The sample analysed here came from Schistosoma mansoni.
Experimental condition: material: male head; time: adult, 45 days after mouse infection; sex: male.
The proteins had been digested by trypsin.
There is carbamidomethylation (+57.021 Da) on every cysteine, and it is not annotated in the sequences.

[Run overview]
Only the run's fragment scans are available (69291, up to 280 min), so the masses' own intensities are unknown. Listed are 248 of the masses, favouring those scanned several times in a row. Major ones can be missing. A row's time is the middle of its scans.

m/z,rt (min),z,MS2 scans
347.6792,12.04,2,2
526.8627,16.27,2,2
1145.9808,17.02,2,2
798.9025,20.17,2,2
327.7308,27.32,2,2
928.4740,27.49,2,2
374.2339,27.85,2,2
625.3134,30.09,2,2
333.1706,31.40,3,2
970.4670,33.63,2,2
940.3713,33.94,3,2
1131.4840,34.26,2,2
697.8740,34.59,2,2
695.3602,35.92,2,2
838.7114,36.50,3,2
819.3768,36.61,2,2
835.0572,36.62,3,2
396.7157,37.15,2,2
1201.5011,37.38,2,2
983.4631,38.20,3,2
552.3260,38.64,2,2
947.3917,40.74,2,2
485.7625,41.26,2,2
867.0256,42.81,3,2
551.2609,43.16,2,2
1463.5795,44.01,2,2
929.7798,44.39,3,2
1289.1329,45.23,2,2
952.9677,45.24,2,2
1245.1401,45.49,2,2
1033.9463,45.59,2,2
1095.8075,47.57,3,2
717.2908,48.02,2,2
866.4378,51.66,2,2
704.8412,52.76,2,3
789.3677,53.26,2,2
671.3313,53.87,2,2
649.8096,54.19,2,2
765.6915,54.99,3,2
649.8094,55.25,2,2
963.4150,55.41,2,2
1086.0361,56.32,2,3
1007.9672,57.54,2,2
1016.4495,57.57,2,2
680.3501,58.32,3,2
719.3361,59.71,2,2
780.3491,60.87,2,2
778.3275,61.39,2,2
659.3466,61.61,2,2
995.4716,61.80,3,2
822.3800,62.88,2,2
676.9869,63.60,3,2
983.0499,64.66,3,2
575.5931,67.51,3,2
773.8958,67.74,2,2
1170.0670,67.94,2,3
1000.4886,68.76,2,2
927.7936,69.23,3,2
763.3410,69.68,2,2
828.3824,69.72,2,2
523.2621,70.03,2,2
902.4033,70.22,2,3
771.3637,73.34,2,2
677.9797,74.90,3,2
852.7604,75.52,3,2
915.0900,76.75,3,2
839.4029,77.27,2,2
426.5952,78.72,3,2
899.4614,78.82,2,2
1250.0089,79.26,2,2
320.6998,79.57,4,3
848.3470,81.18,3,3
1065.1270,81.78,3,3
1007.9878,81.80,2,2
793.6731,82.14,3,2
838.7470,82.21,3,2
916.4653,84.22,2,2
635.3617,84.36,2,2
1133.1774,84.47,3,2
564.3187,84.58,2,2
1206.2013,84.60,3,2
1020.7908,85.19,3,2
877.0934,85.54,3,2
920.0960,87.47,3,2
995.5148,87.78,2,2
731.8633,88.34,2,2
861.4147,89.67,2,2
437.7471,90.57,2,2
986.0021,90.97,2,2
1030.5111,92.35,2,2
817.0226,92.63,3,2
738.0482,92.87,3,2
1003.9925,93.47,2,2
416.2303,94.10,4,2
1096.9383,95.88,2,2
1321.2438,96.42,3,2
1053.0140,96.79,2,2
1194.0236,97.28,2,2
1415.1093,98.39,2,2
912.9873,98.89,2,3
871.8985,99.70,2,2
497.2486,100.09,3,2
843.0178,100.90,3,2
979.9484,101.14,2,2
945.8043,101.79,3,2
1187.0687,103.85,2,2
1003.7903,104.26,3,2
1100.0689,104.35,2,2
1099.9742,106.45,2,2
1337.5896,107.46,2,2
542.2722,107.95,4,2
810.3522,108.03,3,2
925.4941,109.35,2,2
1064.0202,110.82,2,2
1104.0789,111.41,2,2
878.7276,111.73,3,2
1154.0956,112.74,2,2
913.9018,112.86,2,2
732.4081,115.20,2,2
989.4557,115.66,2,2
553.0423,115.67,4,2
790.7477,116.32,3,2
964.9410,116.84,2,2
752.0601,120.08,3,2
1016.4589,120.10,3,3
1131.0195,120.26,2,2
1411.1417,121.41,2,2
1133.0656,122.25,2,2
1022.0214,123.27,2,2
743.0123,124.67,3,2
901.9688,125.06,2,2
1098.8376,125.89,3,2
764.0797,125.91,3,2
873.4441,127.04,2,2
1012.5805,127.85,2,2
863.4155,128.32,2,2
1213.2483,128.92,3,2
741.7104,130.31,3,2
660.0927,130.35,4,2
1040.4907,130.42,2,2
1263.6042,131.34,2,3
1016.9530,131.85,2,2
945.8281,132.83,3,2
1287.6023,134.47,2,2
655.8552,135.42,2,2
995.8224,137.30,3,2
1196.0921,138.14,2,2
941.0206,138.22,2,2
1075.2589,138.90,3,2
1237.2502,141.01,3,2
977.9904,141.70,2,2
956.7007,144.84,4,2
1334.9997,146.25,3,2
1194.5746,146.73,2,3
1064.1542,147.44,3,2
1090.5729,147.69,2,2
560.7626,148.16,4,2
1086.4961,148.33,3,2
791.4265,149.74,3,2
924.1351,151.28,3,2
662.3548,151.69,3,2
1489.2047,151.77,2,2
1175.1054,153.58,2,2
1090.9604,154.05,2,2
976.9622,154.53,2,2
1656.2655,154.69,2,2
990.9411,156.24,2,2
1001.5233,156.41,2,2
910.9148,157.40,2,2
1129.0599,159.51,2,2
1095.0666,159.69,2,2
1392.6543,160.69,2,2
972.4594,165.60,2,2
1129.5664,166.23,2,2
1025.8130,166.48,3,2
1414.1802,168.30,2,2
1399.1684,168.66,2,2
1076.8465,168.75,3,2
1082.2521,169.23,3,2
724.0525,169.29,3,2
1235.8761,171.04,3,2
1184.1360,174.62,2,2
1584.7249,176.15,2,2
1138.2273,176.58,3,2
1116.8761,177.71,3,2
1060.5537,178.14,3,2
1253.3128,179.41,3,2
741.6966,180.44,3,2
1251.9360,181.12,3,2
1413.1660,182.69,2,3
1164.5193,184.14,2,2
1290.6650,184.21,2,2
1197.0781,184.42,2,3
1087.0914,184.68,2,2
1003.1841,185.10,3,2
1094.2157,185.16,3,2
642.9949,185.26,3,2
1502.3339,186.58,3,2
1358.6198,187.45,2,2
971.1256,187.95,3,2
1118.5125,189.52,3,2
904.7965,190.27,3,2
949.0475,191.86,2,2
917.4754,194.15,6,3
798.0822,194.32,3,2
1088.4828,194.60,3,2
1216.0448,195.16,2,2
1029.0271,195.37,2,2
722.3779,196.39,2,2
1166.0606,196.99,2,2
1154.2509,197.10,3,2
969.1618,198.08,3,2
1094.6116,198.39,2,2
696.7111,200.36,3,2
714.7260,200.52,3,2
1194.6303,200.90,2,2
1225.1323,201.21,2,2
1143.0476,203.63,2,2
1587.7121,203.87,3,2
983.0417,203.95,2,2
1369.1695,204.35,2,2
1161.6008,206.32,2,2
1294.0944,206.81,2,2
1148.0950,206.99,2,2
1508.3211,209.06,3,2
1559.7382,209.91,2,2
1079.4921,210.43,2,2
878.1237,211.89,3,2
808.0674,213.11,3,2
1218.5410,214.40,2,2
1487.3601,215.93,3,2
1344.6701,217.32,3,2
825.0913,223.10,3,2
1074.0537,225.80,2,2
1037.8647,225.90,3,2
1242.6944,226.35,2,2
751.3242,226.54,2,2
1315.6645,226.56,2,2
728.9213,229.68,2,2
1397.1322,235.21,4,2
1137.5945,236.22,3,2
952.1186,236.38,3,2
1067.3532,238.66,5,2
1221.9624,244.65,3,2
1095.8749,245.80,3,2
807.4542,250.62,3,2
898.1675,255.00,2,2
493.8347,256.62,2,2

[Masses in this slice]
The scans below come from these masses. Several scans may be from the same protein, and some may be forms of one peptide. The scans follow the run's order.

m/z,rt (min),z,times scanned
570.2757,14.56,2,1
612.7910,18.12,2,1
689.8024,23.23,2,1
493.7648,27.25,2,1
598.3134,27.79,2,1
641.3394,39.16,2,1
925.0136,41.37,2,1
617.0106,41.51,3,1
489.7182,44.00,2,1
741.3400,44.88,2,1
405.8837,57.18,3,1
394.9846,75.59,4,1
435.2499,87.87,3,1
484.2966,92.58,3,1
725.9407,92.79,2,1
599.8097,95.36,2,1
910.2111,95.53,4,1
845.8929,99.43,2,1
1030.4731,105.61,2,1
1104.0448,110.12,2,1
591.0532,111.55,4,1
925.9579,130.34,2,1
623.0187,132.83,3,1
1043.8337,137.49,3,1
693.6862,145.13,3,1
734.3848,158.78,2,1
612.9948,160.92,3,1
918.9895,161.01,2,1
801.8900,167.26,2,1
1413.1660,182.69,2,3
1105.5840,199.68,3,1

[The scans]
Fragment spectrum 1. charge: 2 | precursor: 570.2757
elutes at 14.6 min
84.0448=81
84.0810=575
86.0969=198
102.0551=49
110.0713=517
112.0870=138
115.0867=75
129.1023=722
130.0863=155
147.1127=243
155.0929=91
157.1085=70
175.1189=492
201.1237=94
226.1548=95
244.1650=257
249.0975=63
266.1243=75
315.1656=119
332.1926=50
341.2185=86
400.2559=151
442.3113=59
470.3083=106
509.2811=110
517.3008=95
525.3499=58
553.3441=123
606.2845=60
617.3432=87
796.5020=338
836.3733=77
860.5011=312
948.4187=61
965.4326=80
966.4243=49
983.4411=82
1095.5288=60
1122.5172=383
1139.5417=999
What it could be:
1. RFTEGTSADR, 90%
Protein: Putative 26s protease regulatory subunit S10b (G4VTJ6)
Matched peaks: y1 +R at 175.1189, y6 at 606.2845, y8 +TE at 836.3733, y9 +F at 983.4411, b9 at 965.4326, y1-H2O at 157.1085, y9-NH3 at 966.4243, parent at 1139.5417, Imm-E-H2O at 84.0448, Imm-E at 102.0551, Imm-R-NH3 at 112.0870

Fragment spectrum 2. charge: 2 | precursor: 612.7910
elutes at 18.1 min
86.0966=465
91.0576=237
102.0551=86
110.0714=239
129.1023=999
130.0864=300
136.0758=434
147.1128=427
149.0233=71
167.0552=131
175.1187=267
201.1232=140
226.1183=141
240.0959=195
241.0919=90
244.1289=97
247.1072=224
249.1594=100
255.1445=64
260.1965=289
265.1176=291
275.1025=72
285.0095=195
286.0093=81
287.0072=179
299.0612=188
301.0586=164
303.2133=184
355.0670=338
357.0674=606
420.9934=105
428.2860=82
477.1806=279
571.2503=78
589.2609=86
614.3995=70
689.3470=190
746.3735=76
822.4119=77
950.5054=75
What it could be:
1. EYDKAENDLK, 90%
Protein: Putative 26s protease regulatory subunit S10b (G4VTJ6)
Matched peaks: y1 +K at 147.1128, y2 +L at 260.1965, y6 at 689.3470, y1-H2O at 129.1023, y1-NH3 at 130.0864, b2-H2O at 275.1025, b5-H2O at 589.2609, a1 at 102.0551, a2 at 265.1176, Imm-L/I at 86.0966, Imm-Y at 136.0758

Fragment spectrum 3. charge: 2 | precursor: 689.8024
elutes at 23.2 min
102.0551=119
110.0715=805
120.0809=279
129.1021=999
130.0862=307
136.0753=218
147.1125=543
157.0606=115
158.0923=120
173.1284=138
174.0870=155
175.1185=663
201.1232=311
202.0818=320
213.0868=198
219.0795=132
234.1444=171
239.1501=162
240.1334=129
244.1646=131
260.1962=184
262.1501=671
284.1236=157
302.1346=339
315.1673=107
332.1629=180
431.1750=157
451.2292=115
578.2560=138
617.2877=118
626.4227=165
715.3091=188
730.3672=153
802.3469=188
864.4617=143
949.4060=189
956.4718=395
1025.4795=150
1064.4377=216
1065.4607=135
What it could be:
1. NSIDFSHNSDSR, 99%
Protein: Galectin domain-containing protein (A0A3Q0KNB5)
Matched peaks: y1 +R at 175.1185, y2 +S at 262.1501, y5 +NSD at 578.2560, y6 +H at 715.3091, y7 +S at 802.3469, y8 +F at 949.4060, y9 +D at 1064.4377, b2 +NS at 202.0818, b3 +I at 315.1673, y1-NH3 at 158.0923, a2 at 174.0870, Imm-H at 110.0715, Imm-F at 120.0809

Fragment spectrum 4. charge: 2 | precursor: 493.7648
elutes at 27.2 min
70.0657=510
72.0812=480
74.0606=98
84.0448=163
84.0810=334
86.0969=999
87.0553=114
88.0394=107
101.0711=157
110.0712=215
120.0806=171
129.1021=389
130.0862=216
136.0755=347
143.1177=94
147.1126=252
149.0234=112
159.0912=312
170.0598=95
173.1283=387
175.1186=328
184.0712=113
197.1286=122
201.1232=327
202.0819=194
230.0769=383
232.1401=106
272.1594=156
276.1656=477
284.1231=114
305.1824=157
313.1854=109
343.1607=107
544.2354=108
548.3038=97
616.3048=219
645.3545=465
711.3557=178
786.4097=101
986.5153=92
What it could be:
1. TVAVPGESAR, 90%
Protein: Putative 26s protease regulatory subunit S10b (G4VTJ6)
Matched peaks: y1 +R at 175.1186, y6 at 616.3048, y8 +AV at 786.4097, b2 +TV at 201.1232, b3 +A at 272.1594, a1 at 74.0606, a2 at 173.1283, internal PGE at 284.1231, Imm-P at 70.0657, Imm-V at 72.0812, Imm-E-H2O at 84.0448

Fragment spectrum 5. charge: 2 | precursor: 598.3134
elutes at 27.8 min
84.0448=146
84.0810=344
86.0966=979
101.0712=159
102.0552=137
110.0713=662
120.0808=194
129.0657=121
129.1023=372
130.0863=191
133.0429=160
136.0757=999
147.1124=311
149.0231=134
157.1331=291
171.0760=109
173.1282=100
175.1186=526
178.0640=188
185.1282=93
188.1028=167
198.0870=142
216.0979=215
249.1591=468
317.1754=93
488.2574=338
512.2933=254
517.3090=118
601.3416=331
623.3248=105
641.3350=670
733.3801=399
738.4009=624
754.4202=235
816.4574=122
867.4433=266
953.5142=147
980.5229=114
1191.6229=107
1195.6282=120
What it could be:
1. NTLEHLANQR, 99%
Protein: Gamma-glutamyltransferase-like protein 3 (T03 family) (A0A3Q0KIW6)
Matched peaks: y1 +R at 175.1186, y4 +ANQ at 488.2574, y5 +L at 601.3416, y6 +H at 738.4009, y7 +E at 867.4433, y8 +L at 980.5229, b2 +NT at 216.0979, b2-H2O at 198.0870, a2 at 188.1028, Imm-E-H2O at 84.0448, Imm-L/I at 86.0966, Imm-Q at 101.0712, Imm-E at 102.0552, Imm-H at 110.0713

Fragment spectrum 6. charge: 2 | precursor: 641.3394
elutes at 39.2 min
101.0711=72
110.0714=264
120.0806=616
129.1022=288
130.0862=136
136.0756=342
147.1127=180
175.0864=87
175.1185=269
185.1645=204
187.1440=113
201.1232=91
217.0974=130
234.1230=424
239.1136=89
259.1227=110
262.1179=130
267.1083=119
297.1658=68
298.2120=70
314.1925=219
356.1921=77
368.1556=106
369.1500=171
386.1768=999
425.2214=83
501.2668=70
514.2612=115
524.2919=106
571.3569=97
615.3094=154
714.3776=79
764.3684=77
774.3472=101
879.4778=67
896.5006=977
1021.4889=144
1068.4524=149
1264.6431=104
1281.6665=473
What it could be:
1. RNDPPVMVPTR, 60%
2. other, 40%
Protein: Galectin domain-containing protein (A0A3Q0KNB5), if the peptide is right
Matched peaks: y1 +R at 175.1185, y8 at 896.5006, b3 +RND at 386.1768, y3-NH3 at 356.1921, y8-NH3 at 879.4778, b3-NH3 at 369.1500, parent at 1281.6665, internal PPVM at 425.2214, internal PPVMV at 524.2919
Further peaks fit a co-eluting peptide: NFGSYVTHETK [z=2] - y1 at 147.1127, b2 at 262.1179, y4 at 514.2612, y5 at 615.3094, y6 at 714.3776, y9 at 1021.4889

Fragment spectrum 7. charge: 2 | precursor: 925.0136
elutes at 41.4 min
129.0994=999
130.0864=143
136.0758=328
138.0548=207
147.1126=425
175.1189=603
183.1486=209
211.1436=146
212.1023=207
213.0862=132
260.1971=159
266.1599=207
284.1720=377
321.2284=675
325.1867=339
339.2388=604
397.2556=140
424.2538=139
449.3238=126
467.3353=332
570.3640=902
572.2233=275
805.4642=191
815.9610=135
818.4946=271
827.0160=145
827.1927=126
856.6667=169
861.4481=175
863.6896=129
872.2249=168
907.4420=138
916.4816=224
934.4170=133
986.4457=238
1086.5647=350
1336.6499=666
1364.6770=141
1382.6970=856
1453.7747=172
What it could be:
1. KPLKPSGSASEIAADIHK, 90%
Protein: Galectin domain-containing protein (A0A3Q0KNB5)
Matched peaks: y1 +K at 147.1126, y2 +H at 284.1720, y3 +I at 397.2556, y14 at 1382.6970, b3 +KPL at 339.2388, b4 +K at 467.3353, y1-NH3 at 130.0864, y2-H2O at 266.1599, y14-H2O at 1364.6770, b3-H2O at 321.2284, b4-H2O at 449.3238

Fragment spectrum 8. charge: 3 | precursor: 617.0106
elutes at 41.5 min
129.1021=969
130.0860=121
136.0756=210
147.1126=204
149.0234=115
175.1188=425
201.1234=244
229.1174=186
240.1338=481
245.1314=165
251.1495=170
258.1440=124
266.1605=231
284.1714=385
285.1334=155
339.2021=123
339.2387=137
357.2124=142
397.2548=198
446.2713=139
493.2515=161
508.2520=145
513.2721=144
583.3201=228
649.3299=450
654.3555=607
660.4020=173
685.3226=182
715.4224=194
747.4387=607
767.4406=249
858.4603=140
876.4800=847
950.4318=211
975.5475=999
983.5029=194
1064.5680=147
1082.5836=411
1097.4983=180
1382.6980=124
The same neutral mass as scan 7, at another charge and at about the same time. Shared peaks include that scan's b3, y1, y2, y3 and y14.
What it could be:
1. KPLKPSGSASEIAADIHK, 99%
Protein: Galectin domain-containing protein (A0A3Q0KNB5)
Matched peaks: y1 +K at 147.1126, y2 +H at 284.1714, y3 +I at 397.2548, y5 +AD at 583.3201, y6 +A at 654.3555, y7 +I at 767.4406, y14 at 1382.6980, b3 +KPL at 339.2387, b11 at 1082.5836, y1-H2O at 129.1021, y1-NH3 at 130.0860, y2-H2O at 266.1605, b11-H2O at 1064.5680

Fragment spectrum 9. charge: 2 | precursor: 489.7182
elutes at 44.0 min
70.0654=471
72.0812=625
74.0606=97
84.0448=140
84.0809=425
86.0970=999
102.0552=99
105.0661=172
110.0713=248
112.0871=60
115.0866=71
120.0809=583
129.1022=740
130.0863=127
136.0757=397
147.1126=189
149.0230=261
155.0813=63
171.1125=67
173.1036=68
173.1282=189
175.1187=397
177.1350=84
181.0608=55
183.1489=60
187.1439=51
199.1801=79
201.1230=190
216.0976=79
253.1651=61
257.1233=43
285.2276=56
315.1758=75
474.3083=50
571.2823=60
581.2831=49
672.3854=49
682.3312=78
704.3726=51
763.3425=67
What it could be:
1. SQYYFDR, 80%
2. other, 20%
Protein: Galectin domain-containing protein (A0A3Q0KNB5), if the peptide is right
Matched peaks: y1 +R at 175.1187, y5 at 763.3425, b2 +SQ at 216.0976, Imm-Q-NH3 at 84.0448, Imm-R-NH3 at 112.0871, Imm-F at 120.0809, Imm-Y at 136.0757

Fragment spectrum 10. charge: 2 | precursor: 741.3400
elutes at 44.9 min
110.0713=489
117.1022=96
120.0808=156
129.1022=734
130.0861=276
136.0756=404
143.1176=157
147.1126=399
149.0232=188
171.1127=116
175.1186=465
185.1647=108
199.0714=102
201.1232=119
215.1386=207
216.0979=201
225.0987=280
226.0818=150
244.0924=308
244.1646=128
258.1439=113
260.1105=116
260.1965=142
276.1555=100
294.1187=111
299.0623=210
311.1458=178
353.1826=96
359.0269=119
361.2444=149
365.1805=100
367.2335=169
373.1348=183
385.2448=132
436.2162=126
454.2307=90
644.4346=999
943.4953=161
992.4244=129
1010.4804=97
What it could be:
1. NEEVTENNEYIK, 90%
Protein: Novel acetylcholine receptor chaperone (G4VPM3)
Matched peaks: y1 +K at 147.1126, y2 +I at 260.1965, y8 at 1010.4804, b2 +NE at 244.0924, b3 +E at 373.1348, y1-H2O at 129.1022, y1-NH3 at 130.0861, b2-H2O at 226.0818, a2 at 216.0979, Imm-Y at 136.0756

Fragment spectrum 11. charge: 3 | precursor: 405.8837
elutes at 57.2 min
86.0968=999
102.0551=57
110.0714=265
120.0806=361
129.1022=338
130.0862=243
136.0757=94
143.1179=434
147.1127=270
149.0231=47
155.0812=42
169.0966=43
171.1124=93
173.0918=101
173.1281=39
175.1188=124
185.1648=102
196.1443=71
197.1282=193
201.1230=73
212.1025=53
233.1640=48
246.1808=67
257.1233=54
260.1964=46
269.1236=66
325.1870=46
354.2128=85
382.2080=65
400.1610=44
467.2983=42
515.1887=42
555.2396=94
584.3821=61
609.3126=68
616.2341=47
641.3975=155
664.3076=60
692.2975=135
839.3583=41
What it could be:
1. QLTDDHFIVK, 60%
2. other, 40%
Protein: Putative 26s protease regulatory subunit S10b (G4VTJ6), if the peptide is right
Matched peaks: y1 +K at 147.1127, y2 +V at 246.1808, y1-H2O at 129.1022, y1-NH3 at 130.0862, b3-H2O at 325.1870, b5-H2O at 555.2396, b6-H2O at 692.2975, b7-H2O at 839.3583, internal DHF at 400.1610, internal DDHF at 515.1887, Imm-L/I at 86.0968, Imm-H at 110.0714, Imm-F at 120.0806

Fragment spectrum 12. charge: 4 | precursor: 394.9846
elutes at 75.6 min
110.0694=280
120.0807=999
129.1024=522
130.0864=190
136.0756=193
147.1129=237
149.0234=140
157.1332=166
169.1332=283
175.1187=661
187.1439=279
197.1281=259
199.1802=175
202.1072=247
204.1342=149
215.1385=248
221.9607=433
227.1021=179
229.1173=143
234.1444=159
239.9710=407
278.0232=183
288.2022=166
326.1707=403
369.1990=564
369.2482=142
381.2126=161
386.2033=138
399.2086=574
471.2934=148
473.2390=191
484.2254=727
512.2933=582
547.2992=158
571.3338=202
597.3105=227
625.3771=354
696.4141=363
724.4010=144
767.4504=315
What it could be:
1. LKGTAPEIAAIIHSR, 99%
Protein: Galectin domain-containing protein (A0A3Q0KNB5)
Matched peaks: y1 +R at 175.1187, y3 +HS at 399.2086, y4 +I at 512.2933, y5 +I at 625.3771, y6 +A at 696.4141, y7 +A at 767.4504, b5 at 471.2934, internal IAAI at 369.2482, Imm-H at 110.0694

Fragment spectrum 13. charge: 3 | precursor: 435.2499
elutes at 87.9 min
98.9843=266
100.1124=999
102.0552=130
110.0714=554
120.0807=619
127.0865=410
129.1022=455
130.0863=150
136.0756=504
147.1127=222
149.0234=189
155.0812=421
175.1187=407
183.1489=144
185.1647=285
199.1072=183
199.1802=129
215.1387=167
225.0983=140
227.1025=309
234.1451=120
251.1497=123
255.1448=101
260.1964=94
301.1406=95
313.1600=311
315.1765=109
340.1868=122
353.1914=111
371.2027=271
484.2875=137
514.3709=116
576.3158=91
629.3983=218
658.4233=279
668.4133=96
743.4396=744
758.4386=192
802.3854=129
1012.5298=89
What it could be:
1. GPAPELAALIHSK, 99%
Protein: Galectin domain-containing protein (A0A3Q0KNB5)
Matched peaks: y1 +K at 147.1127, y2 +S at 234.1451, y3 +H at 371.2027, y4 +I at 484.2875, y6 +AL at 668.4133, b2 +GP at 155.0812, y1-H2O at 129.1022, y1-NH3 at 130.0863, y3-H2O at 353.1914, a2 at 127.0865, internal PEL at 340.1868, Imm-E at 102.0552, Imm-H at 110.0714

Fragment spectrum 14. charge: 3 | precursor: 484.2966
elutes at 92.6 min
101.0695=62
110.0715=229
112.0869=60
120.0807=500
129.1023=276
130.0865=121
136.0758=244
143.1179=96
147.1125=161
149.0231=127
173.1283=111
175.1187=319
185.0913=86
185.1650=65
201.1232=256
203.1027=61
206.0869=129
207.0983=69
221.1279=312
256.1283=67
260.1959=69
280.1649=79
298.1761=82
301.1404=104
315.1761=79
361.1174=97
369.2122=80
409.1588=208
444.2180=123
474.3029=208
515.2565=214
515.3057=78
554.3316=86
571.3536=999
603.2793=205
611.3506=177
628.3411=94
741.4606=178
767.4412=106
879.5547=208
What it could be:
1. NKPASLVGIPSLVR, 90%
Protein: Gamma-glutamyltransferase-like protein 3 (T03 family) (A0A3Q0KIW6)
Matched peaks: y1 +R at 175.1187, y4 +SLV at 474.3029, y5 +P at 571.3536, y7 +GI at 741.4606, b6 at 611.3506, b8 +VG at 767.4412, y5-NH3 at 554.3316, internal PAS at 256.1283, internal IPS-H2O at 280.1649, internal IPS at 298.1761, internal PASL at 369.2122, Imm-R-NH3 at 112.0869

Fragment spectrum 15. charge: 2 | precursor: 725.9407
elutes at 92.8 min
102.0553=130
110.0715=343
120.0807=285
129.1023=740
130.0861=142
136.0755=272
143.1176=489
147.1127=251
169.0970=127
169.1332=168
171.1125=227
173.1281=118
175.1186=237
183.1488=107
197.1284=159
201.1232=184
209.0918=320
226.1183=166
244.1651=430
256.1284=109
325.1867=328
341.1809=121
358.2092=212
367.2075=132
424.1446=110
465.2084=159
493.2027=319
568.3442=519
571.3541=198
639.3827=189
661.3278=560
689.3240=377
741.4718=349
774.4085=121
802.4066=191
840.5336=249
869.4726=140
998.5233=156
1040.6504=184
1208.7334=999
The same neutral mass as scan 14, at another charge and at about the same time. Shared peaks include that scan's y1, y5 and y7.
What it could be:
1. NKPASLVGIPSLVR, 90%
Protein: Gamma-glutamyltransferase-like protein 3 (T03 family) (A0A3Q0KIW6)
Matched peaks: y1 +R at 175.1186, y5 at 571.3541, y7 +GI at 741.4718, y8 +V at 840.5336, y10 +SL at 1040.6504, y12 +PA at 1208.7334, b2-NH3 at 226.1183, internal PAS at 256.1284

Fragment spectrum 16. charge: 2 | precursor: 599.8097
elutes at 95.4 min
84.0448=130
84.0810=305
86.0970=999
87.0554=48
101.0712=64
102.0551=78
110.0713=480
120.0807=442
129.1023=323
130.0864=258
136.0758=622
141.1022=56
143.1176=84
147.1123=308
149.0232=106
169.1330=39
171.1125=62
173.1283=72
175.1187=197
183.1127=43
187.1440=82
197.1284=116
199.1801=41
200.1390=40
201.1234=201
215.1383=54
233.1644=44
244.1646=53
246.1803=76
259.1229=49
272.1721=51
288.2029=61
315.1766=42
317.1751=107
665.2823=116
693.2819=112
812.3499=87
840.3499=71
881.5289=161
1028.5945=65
What it could be:
1. [Gln->pyro-Glu]-QLTDDHFIVK, 90%
Protein: Putative 26s protease regulatory subunit S10b (G4VTJ6)
Matched peaks: y1 +K at 147.1123, y2 +V at 246.1803, b6 at 693.2819, b7 +F at 840.3499, y1-H2O at 129.1023, y1-NH3 at 130.0864, a1 at 84.0448, a2 at 197.1284, internal LT-CO at 187.1440, internal LT at 215.1383, Imm-K-NH3 at 84.0810, Imm-L/I at 86.0970, Imm-Q at 101.0712, Imm-H at 110.0713, Imm-F at 120.0807

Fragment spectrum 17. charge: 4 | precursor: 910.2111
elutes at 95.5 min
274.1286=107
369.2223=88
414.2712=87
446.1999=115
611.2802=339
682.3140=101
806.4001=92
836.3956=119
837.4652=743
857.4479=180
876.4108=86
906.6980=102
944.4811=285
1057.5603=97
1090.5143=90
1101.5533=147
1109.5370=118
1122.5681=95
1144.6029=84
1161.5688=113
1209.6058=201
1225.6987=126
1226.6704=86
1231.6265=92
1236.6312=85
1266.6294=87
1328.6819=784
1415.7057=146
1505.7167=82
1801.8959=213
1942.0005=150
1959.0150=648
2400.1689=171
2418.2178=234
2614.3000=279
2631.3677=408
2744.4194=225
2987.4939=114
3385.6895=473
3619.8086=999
What it could be:
1. HPTSNLEDITIAQGSDSHIRPFTPADQSPRPPR, 60%
2. other, 40%
Protein: Galectin domain-containing protein (A0A3Q0KNB5), if the peptide is right
Matched peaks: y3 +PPR at 369.2223, y7 at 837.4652, y17 at 1959.0150, y24 at 2631.3677, y25 +I at 2744.4194, y30^3 at 1101.5533, b22^3 at 806.4001, b30^3 at 1090.5143, y17-NH3 at 1942.0005, y24-NH3 at 2614.3000, y31-H2O at 3385.6895, b22-NH3 at 2400.1689

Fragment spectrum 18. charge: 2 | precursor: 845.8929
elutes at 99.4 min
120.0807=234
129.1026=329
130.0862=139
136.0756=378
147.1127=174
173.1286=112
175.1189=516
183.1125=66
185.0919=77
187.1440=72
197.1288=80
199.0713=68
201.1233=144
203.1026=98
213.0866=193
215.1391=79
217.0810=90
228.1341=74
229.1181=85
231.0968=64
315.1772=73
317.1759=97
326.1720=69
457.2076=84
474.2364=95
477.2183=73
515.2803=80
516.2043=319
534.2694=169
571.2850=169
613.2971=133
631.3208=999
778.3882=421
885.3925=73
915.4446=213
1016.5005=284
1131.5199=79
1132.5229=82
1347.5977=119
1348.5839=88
What it could be:
1. ETLSEDTHFPPFDR, 99%
Protein: Galectin domain-containing protein (A0A3Q0KNB5)
Matched peaks: y1 +R at 175.1189, y4 +PFD at 534.2694, y5 +P at 631.3208, y6 +F at 778.3882, y7 +H at 915.4446, y8 +T at 1016.5005, y9 +D at 1131.5199, y11 +SE at 1347.5977, b2 +ET at 231.0968, b2-H2O at 213.0866, b3-H2O at 326.1720, a2 at 203.1026, internal LS-CO at 173.1286, internal LS-H2O at 183.1125, internal TL-CO at 187.1440, internal TL-H2O at 197.1288, internal SE-H2O at 199.0713, internal LS at 201.1233, internal TL at 215.1391, internal SE at 217.0810, internal PPFD at 457.2076, Imm-F at 120.0807, y9 M+1 at 1132.5229

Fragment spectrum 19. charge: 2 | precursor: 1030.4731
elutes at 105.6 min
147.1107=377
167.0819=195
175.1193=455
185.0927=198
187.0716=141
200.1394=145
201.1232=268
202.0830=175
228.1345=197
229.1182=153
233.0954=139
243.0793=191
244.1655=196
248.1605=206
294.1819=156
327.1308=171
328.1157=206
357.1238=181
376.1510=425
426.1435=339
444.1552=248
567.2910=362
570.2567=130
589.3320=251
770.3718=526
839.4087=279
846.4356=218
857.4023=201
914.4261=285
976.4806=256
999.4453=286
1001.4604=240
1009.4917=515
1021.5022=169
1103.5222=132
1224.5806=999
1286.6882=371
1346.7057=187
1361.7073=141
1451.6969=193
What it could be:
1. KYYDGYENIGSPYDTFK, 90%
Protein: Galectin domain-containing protein (A0A3Q0KNB5)
Matched peaks: y1 +K at 147.1107, y2 +F at 294.1819, y6 at 770.3718, y7 +S at 857.4023, y8 +G at 914.4261, b4 at 570.2567, y9-H2O at 1009.4917, internal PYD at 376.1510

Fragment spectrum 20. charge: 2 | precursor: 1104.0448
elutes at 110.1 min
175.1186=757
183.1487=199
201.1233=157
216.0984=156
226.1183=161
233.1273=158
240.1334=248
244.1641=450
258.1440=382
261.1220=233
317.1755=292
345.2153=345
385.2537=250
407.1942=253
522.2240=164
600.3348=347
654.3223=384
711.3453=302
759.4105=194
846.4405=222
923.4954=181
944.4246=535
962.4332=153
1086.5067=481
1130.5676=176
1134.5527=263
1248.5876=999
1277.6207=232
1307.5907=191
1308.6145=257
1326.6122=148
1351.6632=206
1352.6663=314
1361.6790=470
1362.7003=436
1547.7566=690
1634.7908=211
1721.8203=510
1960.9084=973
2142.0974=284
What it could be:
1. KEEVSSWLNSSNSPYNPIR, 99%
Protein: Galectin domain-containing protein (A0A3Q0KNB5)
Matched peaks: y1 +R at 175.1186, y3 +PI at 385.2537, y6 +PYN at 759.4105, y7 +S at 846.4405, y10 +SSN at 1134.5527, y11 +N at 1248.5876, y12 +L at 1361.6790, y13 +W at 1547.7566, y14 +S at 1634.7908, y15 +S at 1721.8203, b2 +KE at 258.1440, b2-H2O at 240.1334

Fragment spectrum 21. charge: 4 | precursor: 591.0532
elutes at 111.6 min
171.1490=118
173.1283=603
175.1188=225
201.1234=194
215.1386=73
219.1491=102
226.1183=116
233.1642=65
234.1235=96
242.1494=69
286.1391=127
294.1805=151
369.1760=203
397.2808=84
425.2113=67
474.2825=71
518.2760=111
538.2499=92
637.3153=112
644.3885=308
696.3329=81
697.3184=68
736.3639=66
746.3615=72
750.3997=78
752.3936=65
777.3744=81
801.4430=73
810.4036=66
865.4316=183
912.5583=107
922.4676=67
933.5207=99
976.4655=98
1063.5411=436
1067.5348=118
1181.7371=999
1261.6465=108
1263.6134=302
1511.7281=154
What it could be:
1. TVEN[Deamidated]GIQINKPFELCVHAYK, 45%
2. TVENGIQIN[Deamidated]KPFELCVHAYK, 20%
3. other, 35%
The doubt is over which residue is modified.
Protein: Galectin domain-containing protein (A0A3Q0KNB5), if the peptide is right
Matched peaks for the leading candidate: y4 at 518.2760, y6 +CV at 777.3744, y10 at 1263.6134, b2 +TV at 201.1234, b13^2 at 736.3639, b16^2 +LCV at 922.4676, y14-NH3^2 at 865.4316, a2 at 173.1283, internal N[Deamidated]GI at 286.1391

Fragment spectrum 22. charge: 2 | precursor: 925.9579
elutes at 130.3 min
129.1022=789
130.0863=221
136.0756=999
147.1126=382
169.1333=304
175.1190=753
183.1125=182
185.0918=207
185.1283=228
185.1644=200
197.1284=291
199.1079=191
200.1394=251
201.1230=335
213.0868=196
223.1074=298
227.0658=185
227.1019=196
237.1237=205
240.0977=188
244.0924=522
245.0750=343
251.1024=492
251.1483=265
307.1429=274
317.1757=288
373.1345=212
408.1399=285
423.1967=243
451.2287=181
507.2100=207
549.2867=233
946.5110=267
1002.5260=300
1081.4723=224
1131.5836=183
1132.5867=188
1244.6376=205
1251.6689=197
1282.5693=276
What it could be:
1. DQEQVYAAGNLIDSSLK, 90%
Protein: Spliceosome-associated protein, putative (A0A3Q0KK75)
Matched peaks: y1 +K at 147.1126, y5 at 549.2867, y9 at 946.5110, b2 +DQ at 244.0924, b3 +E at 373.1345, y1-H2O at 129.1022, y1-NH3 at 130.0863, b2-NH3 at 227.0658, Imm-Y at 136.0756

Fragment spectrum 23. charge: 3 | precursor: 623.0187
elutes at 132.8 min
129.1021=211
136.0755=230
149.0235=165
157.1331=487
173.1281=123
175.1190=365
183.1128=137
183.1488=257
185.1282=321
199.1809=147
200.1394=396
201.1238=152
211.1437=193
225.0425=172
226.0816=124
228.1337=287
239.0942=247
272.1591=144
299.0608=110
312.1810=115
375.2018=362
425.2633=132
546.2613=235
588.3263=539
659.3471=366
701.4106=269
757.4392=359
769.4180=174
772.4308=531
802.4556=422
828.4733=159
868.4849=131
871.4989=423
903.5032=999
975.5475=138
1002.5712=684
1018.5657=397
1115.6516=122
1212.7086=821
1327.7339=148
What it could be:
1. ALLNQDPIVTTIYLHR, 99%
Protein: Gamma-glutamyltransferase-like protein 3 (T03 family) (A0A3Q0KIW6)
Matched peaks: y1 +R at 175.1190, y2 +H at 312.1810, y3 +L at 425.2633, y4 +Y at 588.3263, y5 +I at 701.4106, y6 +T at 802.4556, y7 +T at 903.5032, y8 +V at 1002.5712, y9 +I at 1115.6516, y10 +P at 1212.7086, y11 +D at 1327.7339, b2 +AL at 185.1282, a2 at 157.1331, internal VT-CO at 173.1281, internal VT-H2O at 183.1128, internal PI-CO at 183.1488, internal LN-CO at 200.1394, internal VT at 201.1238, internal PI at 211.1437, internal LN at 228.1337, Imm-Y at 136.0755

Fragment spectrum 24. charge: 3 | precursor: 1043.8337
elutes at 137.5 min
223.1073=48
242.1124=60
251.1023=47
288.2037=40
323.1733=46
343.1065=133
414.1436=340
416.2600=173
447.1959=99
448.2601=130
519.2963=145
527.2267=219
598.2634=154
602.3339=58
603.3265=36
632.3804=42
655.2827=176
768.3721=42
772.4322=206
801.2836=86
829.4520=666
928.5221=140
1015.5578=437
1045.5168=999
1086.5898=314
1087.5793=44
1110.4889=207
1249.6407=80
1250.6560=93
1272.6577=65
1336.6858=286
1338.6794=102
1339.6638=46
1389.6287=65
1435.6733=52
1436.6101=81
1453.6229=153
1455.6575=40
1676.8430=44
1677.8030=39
What it could be:
1. EVDPLVHNM[Oxidation]SAEDPGSVSYASVGGLADQIR, 90%
Protein: Putative 26s protease regulatory subunit S10b (G4VTJ6)
Matched peaks: y2 +IR at 288.2037, y3 +Q at 416.2600, y5 +AD at 602.3339, y7 +GL at 772.4322, y8 +G at 829.4520, y9 +V at 928.5221, y10 +S at 1015.5578, y11 +A at 1086.5898, y12 +Y at 1249.6407, y13 +S at 1336.6858, y17 at 1676.8430, b13 at 1453.6229, b13-CH4SO at 1389.6287, b13-NH3 at 1436.6101, internal SY-CO at 223.1073, internal PGS at 242.1124, internal SY at 251.1023

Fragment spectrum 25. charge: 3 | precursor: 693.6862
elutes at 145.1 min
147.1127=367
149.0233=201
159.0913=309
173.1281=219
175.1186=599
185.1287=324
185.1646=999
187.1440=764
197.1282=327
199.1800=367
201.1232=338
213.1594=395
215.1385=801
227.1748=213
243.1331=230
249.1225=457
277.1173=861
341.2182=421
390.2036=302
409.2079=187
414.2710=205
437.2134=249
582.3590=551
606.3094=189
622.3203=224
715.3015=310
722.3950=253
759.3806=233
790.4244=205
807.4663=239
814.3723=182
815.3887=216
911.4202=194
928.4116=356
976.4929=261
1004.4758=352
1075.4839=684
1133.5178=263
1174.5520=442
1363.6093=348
What it could be:
1. IVFELLTEEGSTHNVFDK picked at isotope +1, 90%
Protein: Galectin domain-containing protein (A0A3Q0KNB5)
Matched peaks: y1 +K at 147.1127, y3 +FD at 409.2079, y5 +NV at 622.3203, y6 +H at 759.3806, y9 +GST at 1004.4758, y10 +E at 1133.5178, y12 +TE at 1363.6093, b2 +IV at 213.1594, a2 at 185.1646, internal FEL at 390.2036

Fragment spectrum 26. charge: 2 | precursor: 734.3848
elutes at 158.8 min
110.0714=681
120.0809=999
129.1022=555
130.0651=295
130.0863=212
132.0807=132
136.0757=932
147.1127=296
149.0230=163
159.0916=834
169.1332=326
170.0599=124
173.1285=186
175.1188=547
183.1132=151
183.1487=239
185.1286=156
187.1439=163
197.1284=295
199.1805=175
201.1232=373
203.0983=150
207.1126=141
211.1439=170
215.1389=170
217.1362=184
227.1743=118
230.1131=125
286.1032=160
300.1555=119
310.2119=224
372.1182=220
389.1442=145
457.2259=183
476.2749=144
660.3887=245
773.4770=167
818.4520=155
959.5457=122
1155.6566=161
What it could be:
1. WSDLFTGAIDLTK picked at isotope +1, 75%
2. other, 25%
Protein: Gamma-glutamyltransferase-like protein 3 (T03 family) (A0A3Q0KIW6), if the peptide is right
Matched peaks: y1 +K at 147.1127, y4 +DLT at 476.2749, y6 +AI at 660.3887, y8 +TG at 818.4520, b3 +WSD at 389.1442, y1-H2O at 129.1022, y1-NH3 at 130.0863, internal TGA at 230.1131, internal AID at 300.1555, Imm-F at 120.0809, Imm-W at 159.0916

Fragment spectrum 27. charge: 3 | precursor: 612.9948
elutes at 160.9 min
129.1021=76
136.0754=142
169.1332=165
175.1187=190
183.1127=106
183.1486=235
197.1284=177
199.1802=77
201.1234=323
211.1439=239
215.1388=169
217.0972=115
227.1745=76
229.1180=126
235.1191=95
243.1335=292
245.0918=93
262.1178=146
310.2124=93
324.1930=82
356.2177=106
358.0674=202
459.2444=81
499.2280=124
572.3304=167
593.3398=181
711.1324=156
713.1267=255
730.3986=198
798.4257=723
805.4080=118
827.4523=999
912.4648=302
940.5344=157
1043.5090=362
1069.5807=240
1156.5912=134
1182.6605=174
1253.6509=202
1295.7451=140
What it could be:
1. EVIELPLMNPELFHR, 99%
Protein: Putative 26s protease regulatory subunit S10b (G4VTJ6)
Matched peaks: y1 +R at 175.1187, y3 +FH at 459.2444, y4 +L at 572.3304, y6 +PE at 798.4257, y7 +N at 912.4648, y8 +M at 1043.5090, y9 +L at 1156.5912, y10 +P at 1253.6509, b2 +EV at 229.1180, b3-H2O at 324.1930, a2 at 201.1234, internal IEL at 356.2177

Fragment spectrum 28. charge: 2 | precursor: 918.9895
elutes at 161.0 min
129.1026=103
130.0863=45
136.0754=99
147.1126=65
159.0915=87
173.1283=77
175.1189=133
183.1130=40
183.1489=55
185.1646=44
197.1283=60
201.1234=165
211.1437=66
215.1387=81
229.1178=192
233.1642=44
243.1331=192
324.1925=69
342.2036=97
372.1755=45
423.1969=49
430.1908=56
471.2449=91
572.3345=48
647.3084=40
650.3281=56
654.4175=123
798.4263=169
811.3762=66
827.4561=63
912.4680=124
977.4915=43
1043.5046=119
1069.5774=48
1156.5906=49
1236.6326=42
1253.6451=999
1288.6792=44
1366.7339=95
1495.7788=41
The same neutral mass as scan 27, at another charge and at about the same time. The peaks in common include scan 27's b2, y1, y4, y6, y7, y8, y9 and y10.
What it could be:
1. EVIELPLMNPELFHR, 99%
Protein: Putative 26s protease regulatory subunit S10b (G4VTJ6)
Matched peaks: y1 +R at 175.1189, y4 +LFH at 572.3345, y6 +PE at 798.4263, y7 +N at 912.4680, y8 +M at 1043.5046, y9 +L at 1156.5906, y10 +P at 1253.6451, y11 +L at 1366.7339, y12 +E at 1495.7788, b2 +EV at 229.1178, b3 +I at 342.2036, b4 +E at 471.2449, y10-NH3 at 1236.6326, b3-H2O at 324.1925, a2 at 201.1234, internal LP-CO at 183.1489, internal LP at 211.1437, internal IE-CO at 215.1387, internal IE at 243.1331

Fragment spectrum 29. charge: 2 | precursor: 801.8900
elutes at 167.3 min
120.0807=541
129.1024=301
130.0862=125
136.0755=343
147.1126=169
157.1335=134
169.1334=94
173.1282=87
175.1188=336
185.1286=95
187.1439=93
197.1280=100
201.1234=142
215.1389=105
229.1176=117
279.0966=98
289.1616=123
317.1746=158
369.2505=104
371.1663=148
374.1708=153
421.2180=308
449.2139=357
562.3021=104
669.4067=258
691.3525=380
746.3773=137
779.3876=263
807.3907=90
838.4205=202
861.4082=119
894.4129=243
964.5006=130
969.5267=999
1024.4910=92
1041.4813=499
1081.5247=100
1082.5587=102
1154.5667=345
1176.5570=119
What it could be:
1. [Gln->pyro-Glu]-QLSHLFDFTCPVR, 99%
Protein: Gamma-glutamyltransferase-like protein 3 (T03 family) (A0A3Q0KIW6)
Matched peaks: y1 +R at 175.1188, y6 at 779.3876, y7 +D at 894.4129, y8 +F at 1041.4813, y9 +L at 1154.5667, y12^2 +LSH at 746.3773, b4 at 449.2139, b5 +L at 562.3021, b6-H2O at 691.3525, a2 at 197.1280, a4 at 421.2180, Imm-F at 120.0807

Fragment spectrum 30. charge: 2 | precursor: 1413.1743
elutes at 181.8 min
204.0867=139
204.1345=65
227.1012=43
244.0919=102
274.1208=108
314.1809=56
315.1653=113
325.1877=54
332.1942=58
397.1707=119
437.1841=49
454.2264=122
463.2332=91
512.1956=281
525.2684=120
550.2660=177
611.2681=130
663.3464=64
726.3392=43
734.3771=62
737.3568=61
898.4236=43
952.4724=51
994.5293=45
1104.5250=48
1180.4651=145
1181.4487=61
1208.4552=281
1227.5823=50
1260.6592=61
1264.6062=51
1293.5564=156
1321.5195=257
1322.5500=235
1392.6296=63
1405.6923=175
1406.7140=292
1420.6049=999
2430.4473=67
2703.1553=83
What it could be:
1. LN[Ammonia-loss]GEDVCGQDHLVPLNEAFALSMQGK, 35%
2. other, 65%
Protein: Galectin domain-containing protein (A0A3Q0KNB5), if the peptide is right
Matched peaks: y2 +GK at 204.1345, y3 +Q at 332.1942, y4 +M at 463.2332, y5 +S at 550.2660, y6 +L at 663.3464, y7 +A at 734.3771, y13 at 1405.6923, b4 at 397.1707, b5 +D at 512.1956, b6 +V at 611.2681, b11 at 1208.4552, b13 +LV at 1420.6049, y3-H2O at 314.1809, y3-NH3 at 315.1653, a11 at 1180.4651, internal QD at 244.0919, internal PLN at 325.1877, internal PLNE at 454.2264, internal PLNEA at 525.2684

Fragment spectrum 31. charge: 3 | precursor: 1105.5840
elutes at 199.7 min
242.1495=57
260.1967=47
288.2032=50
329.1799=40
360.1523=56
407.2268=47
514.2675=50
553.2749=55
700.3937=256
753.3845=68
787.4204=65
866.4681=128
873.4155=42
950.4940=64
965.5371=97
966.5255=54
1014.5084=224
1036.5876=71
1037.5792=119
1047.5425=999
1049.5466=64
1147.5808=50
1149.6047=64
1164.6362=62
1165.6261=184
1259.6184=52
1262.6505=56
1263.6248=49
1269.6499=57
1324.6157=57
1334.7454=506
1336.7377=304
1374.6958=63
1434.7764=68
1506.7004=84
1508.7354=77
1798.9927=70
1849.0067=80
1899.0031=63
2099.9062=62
What it could be:
1. TLNSPDFLKPILNQLIDENTPYSPSVELR picked at isotope +1, 90%
Protein: Gamma-glutamyltransferase-like protein 3 (T03 family) (A0A3Q0KIW6)
Matched peaks: y2 +LR at 288.2032, y6 at 700.3937, y7 +S at 787.4204, y8 +Y at 950.4940, y9 +P at 1047.5425, y11 +NT at 1262.6505, y13 +DE at 1506.7004, y20^2 at 1149.6047, b3 +TLN at 329.1799, y23-H2O^2 at 1334.7454, internal QL at 242.1495, internal PDF at 360.1523

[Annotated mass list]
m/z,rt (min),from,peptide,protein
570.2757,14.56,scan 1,RFTEGTSADR,Putative 26s protease regulatory subunit S10b (G4VTJ6)
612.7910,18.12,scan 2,EYDKAENDLK,Putative 26s protease regulatory subunit S10b (G4VTJ6)
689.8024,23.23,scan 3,NSIDFSHNSDSR,Galectin domain-containing protein (A0A3Q0KNB5)
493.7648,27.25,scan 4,TVAVPGESAR,Putative 26s protease regulatory subunit S10b (G4VTJ6)
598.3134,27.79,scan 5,NTLEHLANQR,Gamma-glutamyltransferase-like protein 3 (T03 family) (A0A3Q0KIW6)
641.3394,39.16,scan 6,RNDPPVMVPTR (uncertain),"Galectin domain-containing protein (A0A3Q0KNB5), if the peptide is right"
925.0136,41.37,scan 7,KPLKPSGSASEIAADIHK,Galectin domain-containing protein (A0A3Q0KNB5)
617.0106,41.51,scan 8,KPLKPSGSASEIAADIHK,Galectin domain-containing protein (A0A3Q0KNB5)
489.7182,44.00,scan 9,SQYYFDR (uncertain),"Galectin domain-containing protein (A0A3Q0KNB5), if the peptide is right"
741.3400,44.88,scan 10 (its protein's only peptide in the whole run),NEEVTENNEYIK,Novel acetylcholine receptor chaperone (G4VPM3) (rests on one peptide)
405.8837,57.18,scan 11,QLTDDHFIVK (uncertain),"Putative 26s protease regulatory subunit S10b (G4VTJ6), if the peptide is right"
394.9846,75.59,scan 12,LKGTAPEIAAIIHSR,Galectin domain-containing protein (A0A3Q0KNB5)
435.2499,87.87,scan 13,GPAPELAALIHSK,Galectin domain-containing protein (A0A3Q0KNB5)
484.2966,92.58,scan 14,NKPASLVGIPSLVR,Gamma-glutamyltransferase-like protein 3 (T03 family) (A0A3Q0KIW6)
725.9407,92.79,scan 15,NKPASLVGIPSLVR,Gamma-glutamyltransferase-like protein 3 (T03 family) (A0A3Q0KIW6)
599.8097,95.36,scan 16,[Gln->pyro-Glu]-QLTDDHFIVK,Putative 26s protease regulatory subunit S10b (G4VTJ6)
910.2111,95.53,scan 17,HPTSNLEDITIAQGSDSHIRPFTPADQSPRPPR (uncertain),"Galectin domain-containing protein (A0A3Q0KNB5), if the peptide is right"
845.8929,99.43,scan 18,ETLSEDTHFPPFDR,Galectin domain-containing protein (A0A3Q0KNB5)
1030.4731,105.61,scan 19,KYYDGYENIGSPYDTFK,Galectin domain-containing protein (A0A3Q0KNB5)
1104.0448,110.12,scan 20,KEEVSSWLNSSNSPYNPIR,Galectin domain-containing protein (A0A3Q0KNB5)
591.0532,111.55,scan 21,TVEN[Deamidated]GIQINKPFELCVHAYK (only a guess),"Galectin domain-containing protein (A0A3Q0KNB5), if the peptide is right"
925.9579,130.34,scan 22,DQEQVYAAGNLIDSSLK,"Spliceosome-associated protein, putative (A0A3Q0KK75)"
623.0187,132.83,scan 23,ALLNQDPIVTTIYLHR,Gamma-glutamyltransferase-like protein 3 (T03 family) (A0A3Q0KIW6)
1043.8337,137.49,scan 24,EVDPLVHNM[Oxidation]SAEDPGSVSYASVGGLADQIR,Putative 26s protease regulatory subunit S10b (G4VTJ6)
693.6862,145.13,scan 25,IVFELLTEEGSTHNVFDK picked at isotope +1,Galectin domain-containing protein (A0A3Q0KNB5)
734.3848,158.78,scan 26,WSDLFTGAIDLTK picked at isotope +1 (uncertain),"Gamma-glutamyltransferase-like protein 3 (T03 family) (A0A3Q0KIW6), if the peptide is right"
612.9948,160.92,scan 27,EVIELPLMNPELFHR,Putative 26s protease regulatory subunit S10b (G4VTJ6)
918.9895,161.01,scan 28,EVIELPLMNPELFHR,Putative 26s protease regulatory subunit S10b (G4VTJ6)
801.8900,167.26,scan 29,[Gln->pyro-Glu]-QLSHLFDFTCPVR,Gamma-glutamyltransferase-like protein 3 (T03 family) (A0A3Q0KIW6)
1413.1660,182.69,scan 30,LN[Ammonia-loss]GEDVCGQDHLVPLNEAFALSMQGK (only a guess),"Galectin domain-containing protein (A0A3Q0KNB5), if the peptide is right"
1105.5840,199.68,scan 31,TLNSPDFLKPILNQLIDENTPYSPSVELR picked at isotope +1,Gamma-glutamyltransferase-like protein 3 (T03 family) (A0A3Q0KIW6)

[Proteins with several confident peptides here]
- Scans 1, 2, 4, 16, 24, 27 and 28: 6 peptides of Putative 26s protease regulatory subunit S10b (G4VTJ6). These scans cover residues 2-11, 45-54, 69-78, 120-149, 153-167 and 248-257 of its 395 residues. Scan 11 may belong here too.
- Scans 3, 7, 8, 12, 13, 18, 19, 20 and 25: 8 peptides of Galectin domain-containing protein (A0A3Q0KNB5). These scans cover residues 37-54, 253-264, 485-515, 542-554, 601-615, 646-663 and 801-819 of its 1156 residues. Scans 6, 9, 17, 21 and 30 may belong here too.
- Scans 5, 14, 15, 23, 29 and 31: 5 peptides of Gamma-glutamyltransferase-like protein 3 (T03 family) (A0A3Q0KIW6). These scans cover residues 151-163, 175-188, 232-270 and 355-370 of its 681 residues. Scan 26 may belong here too.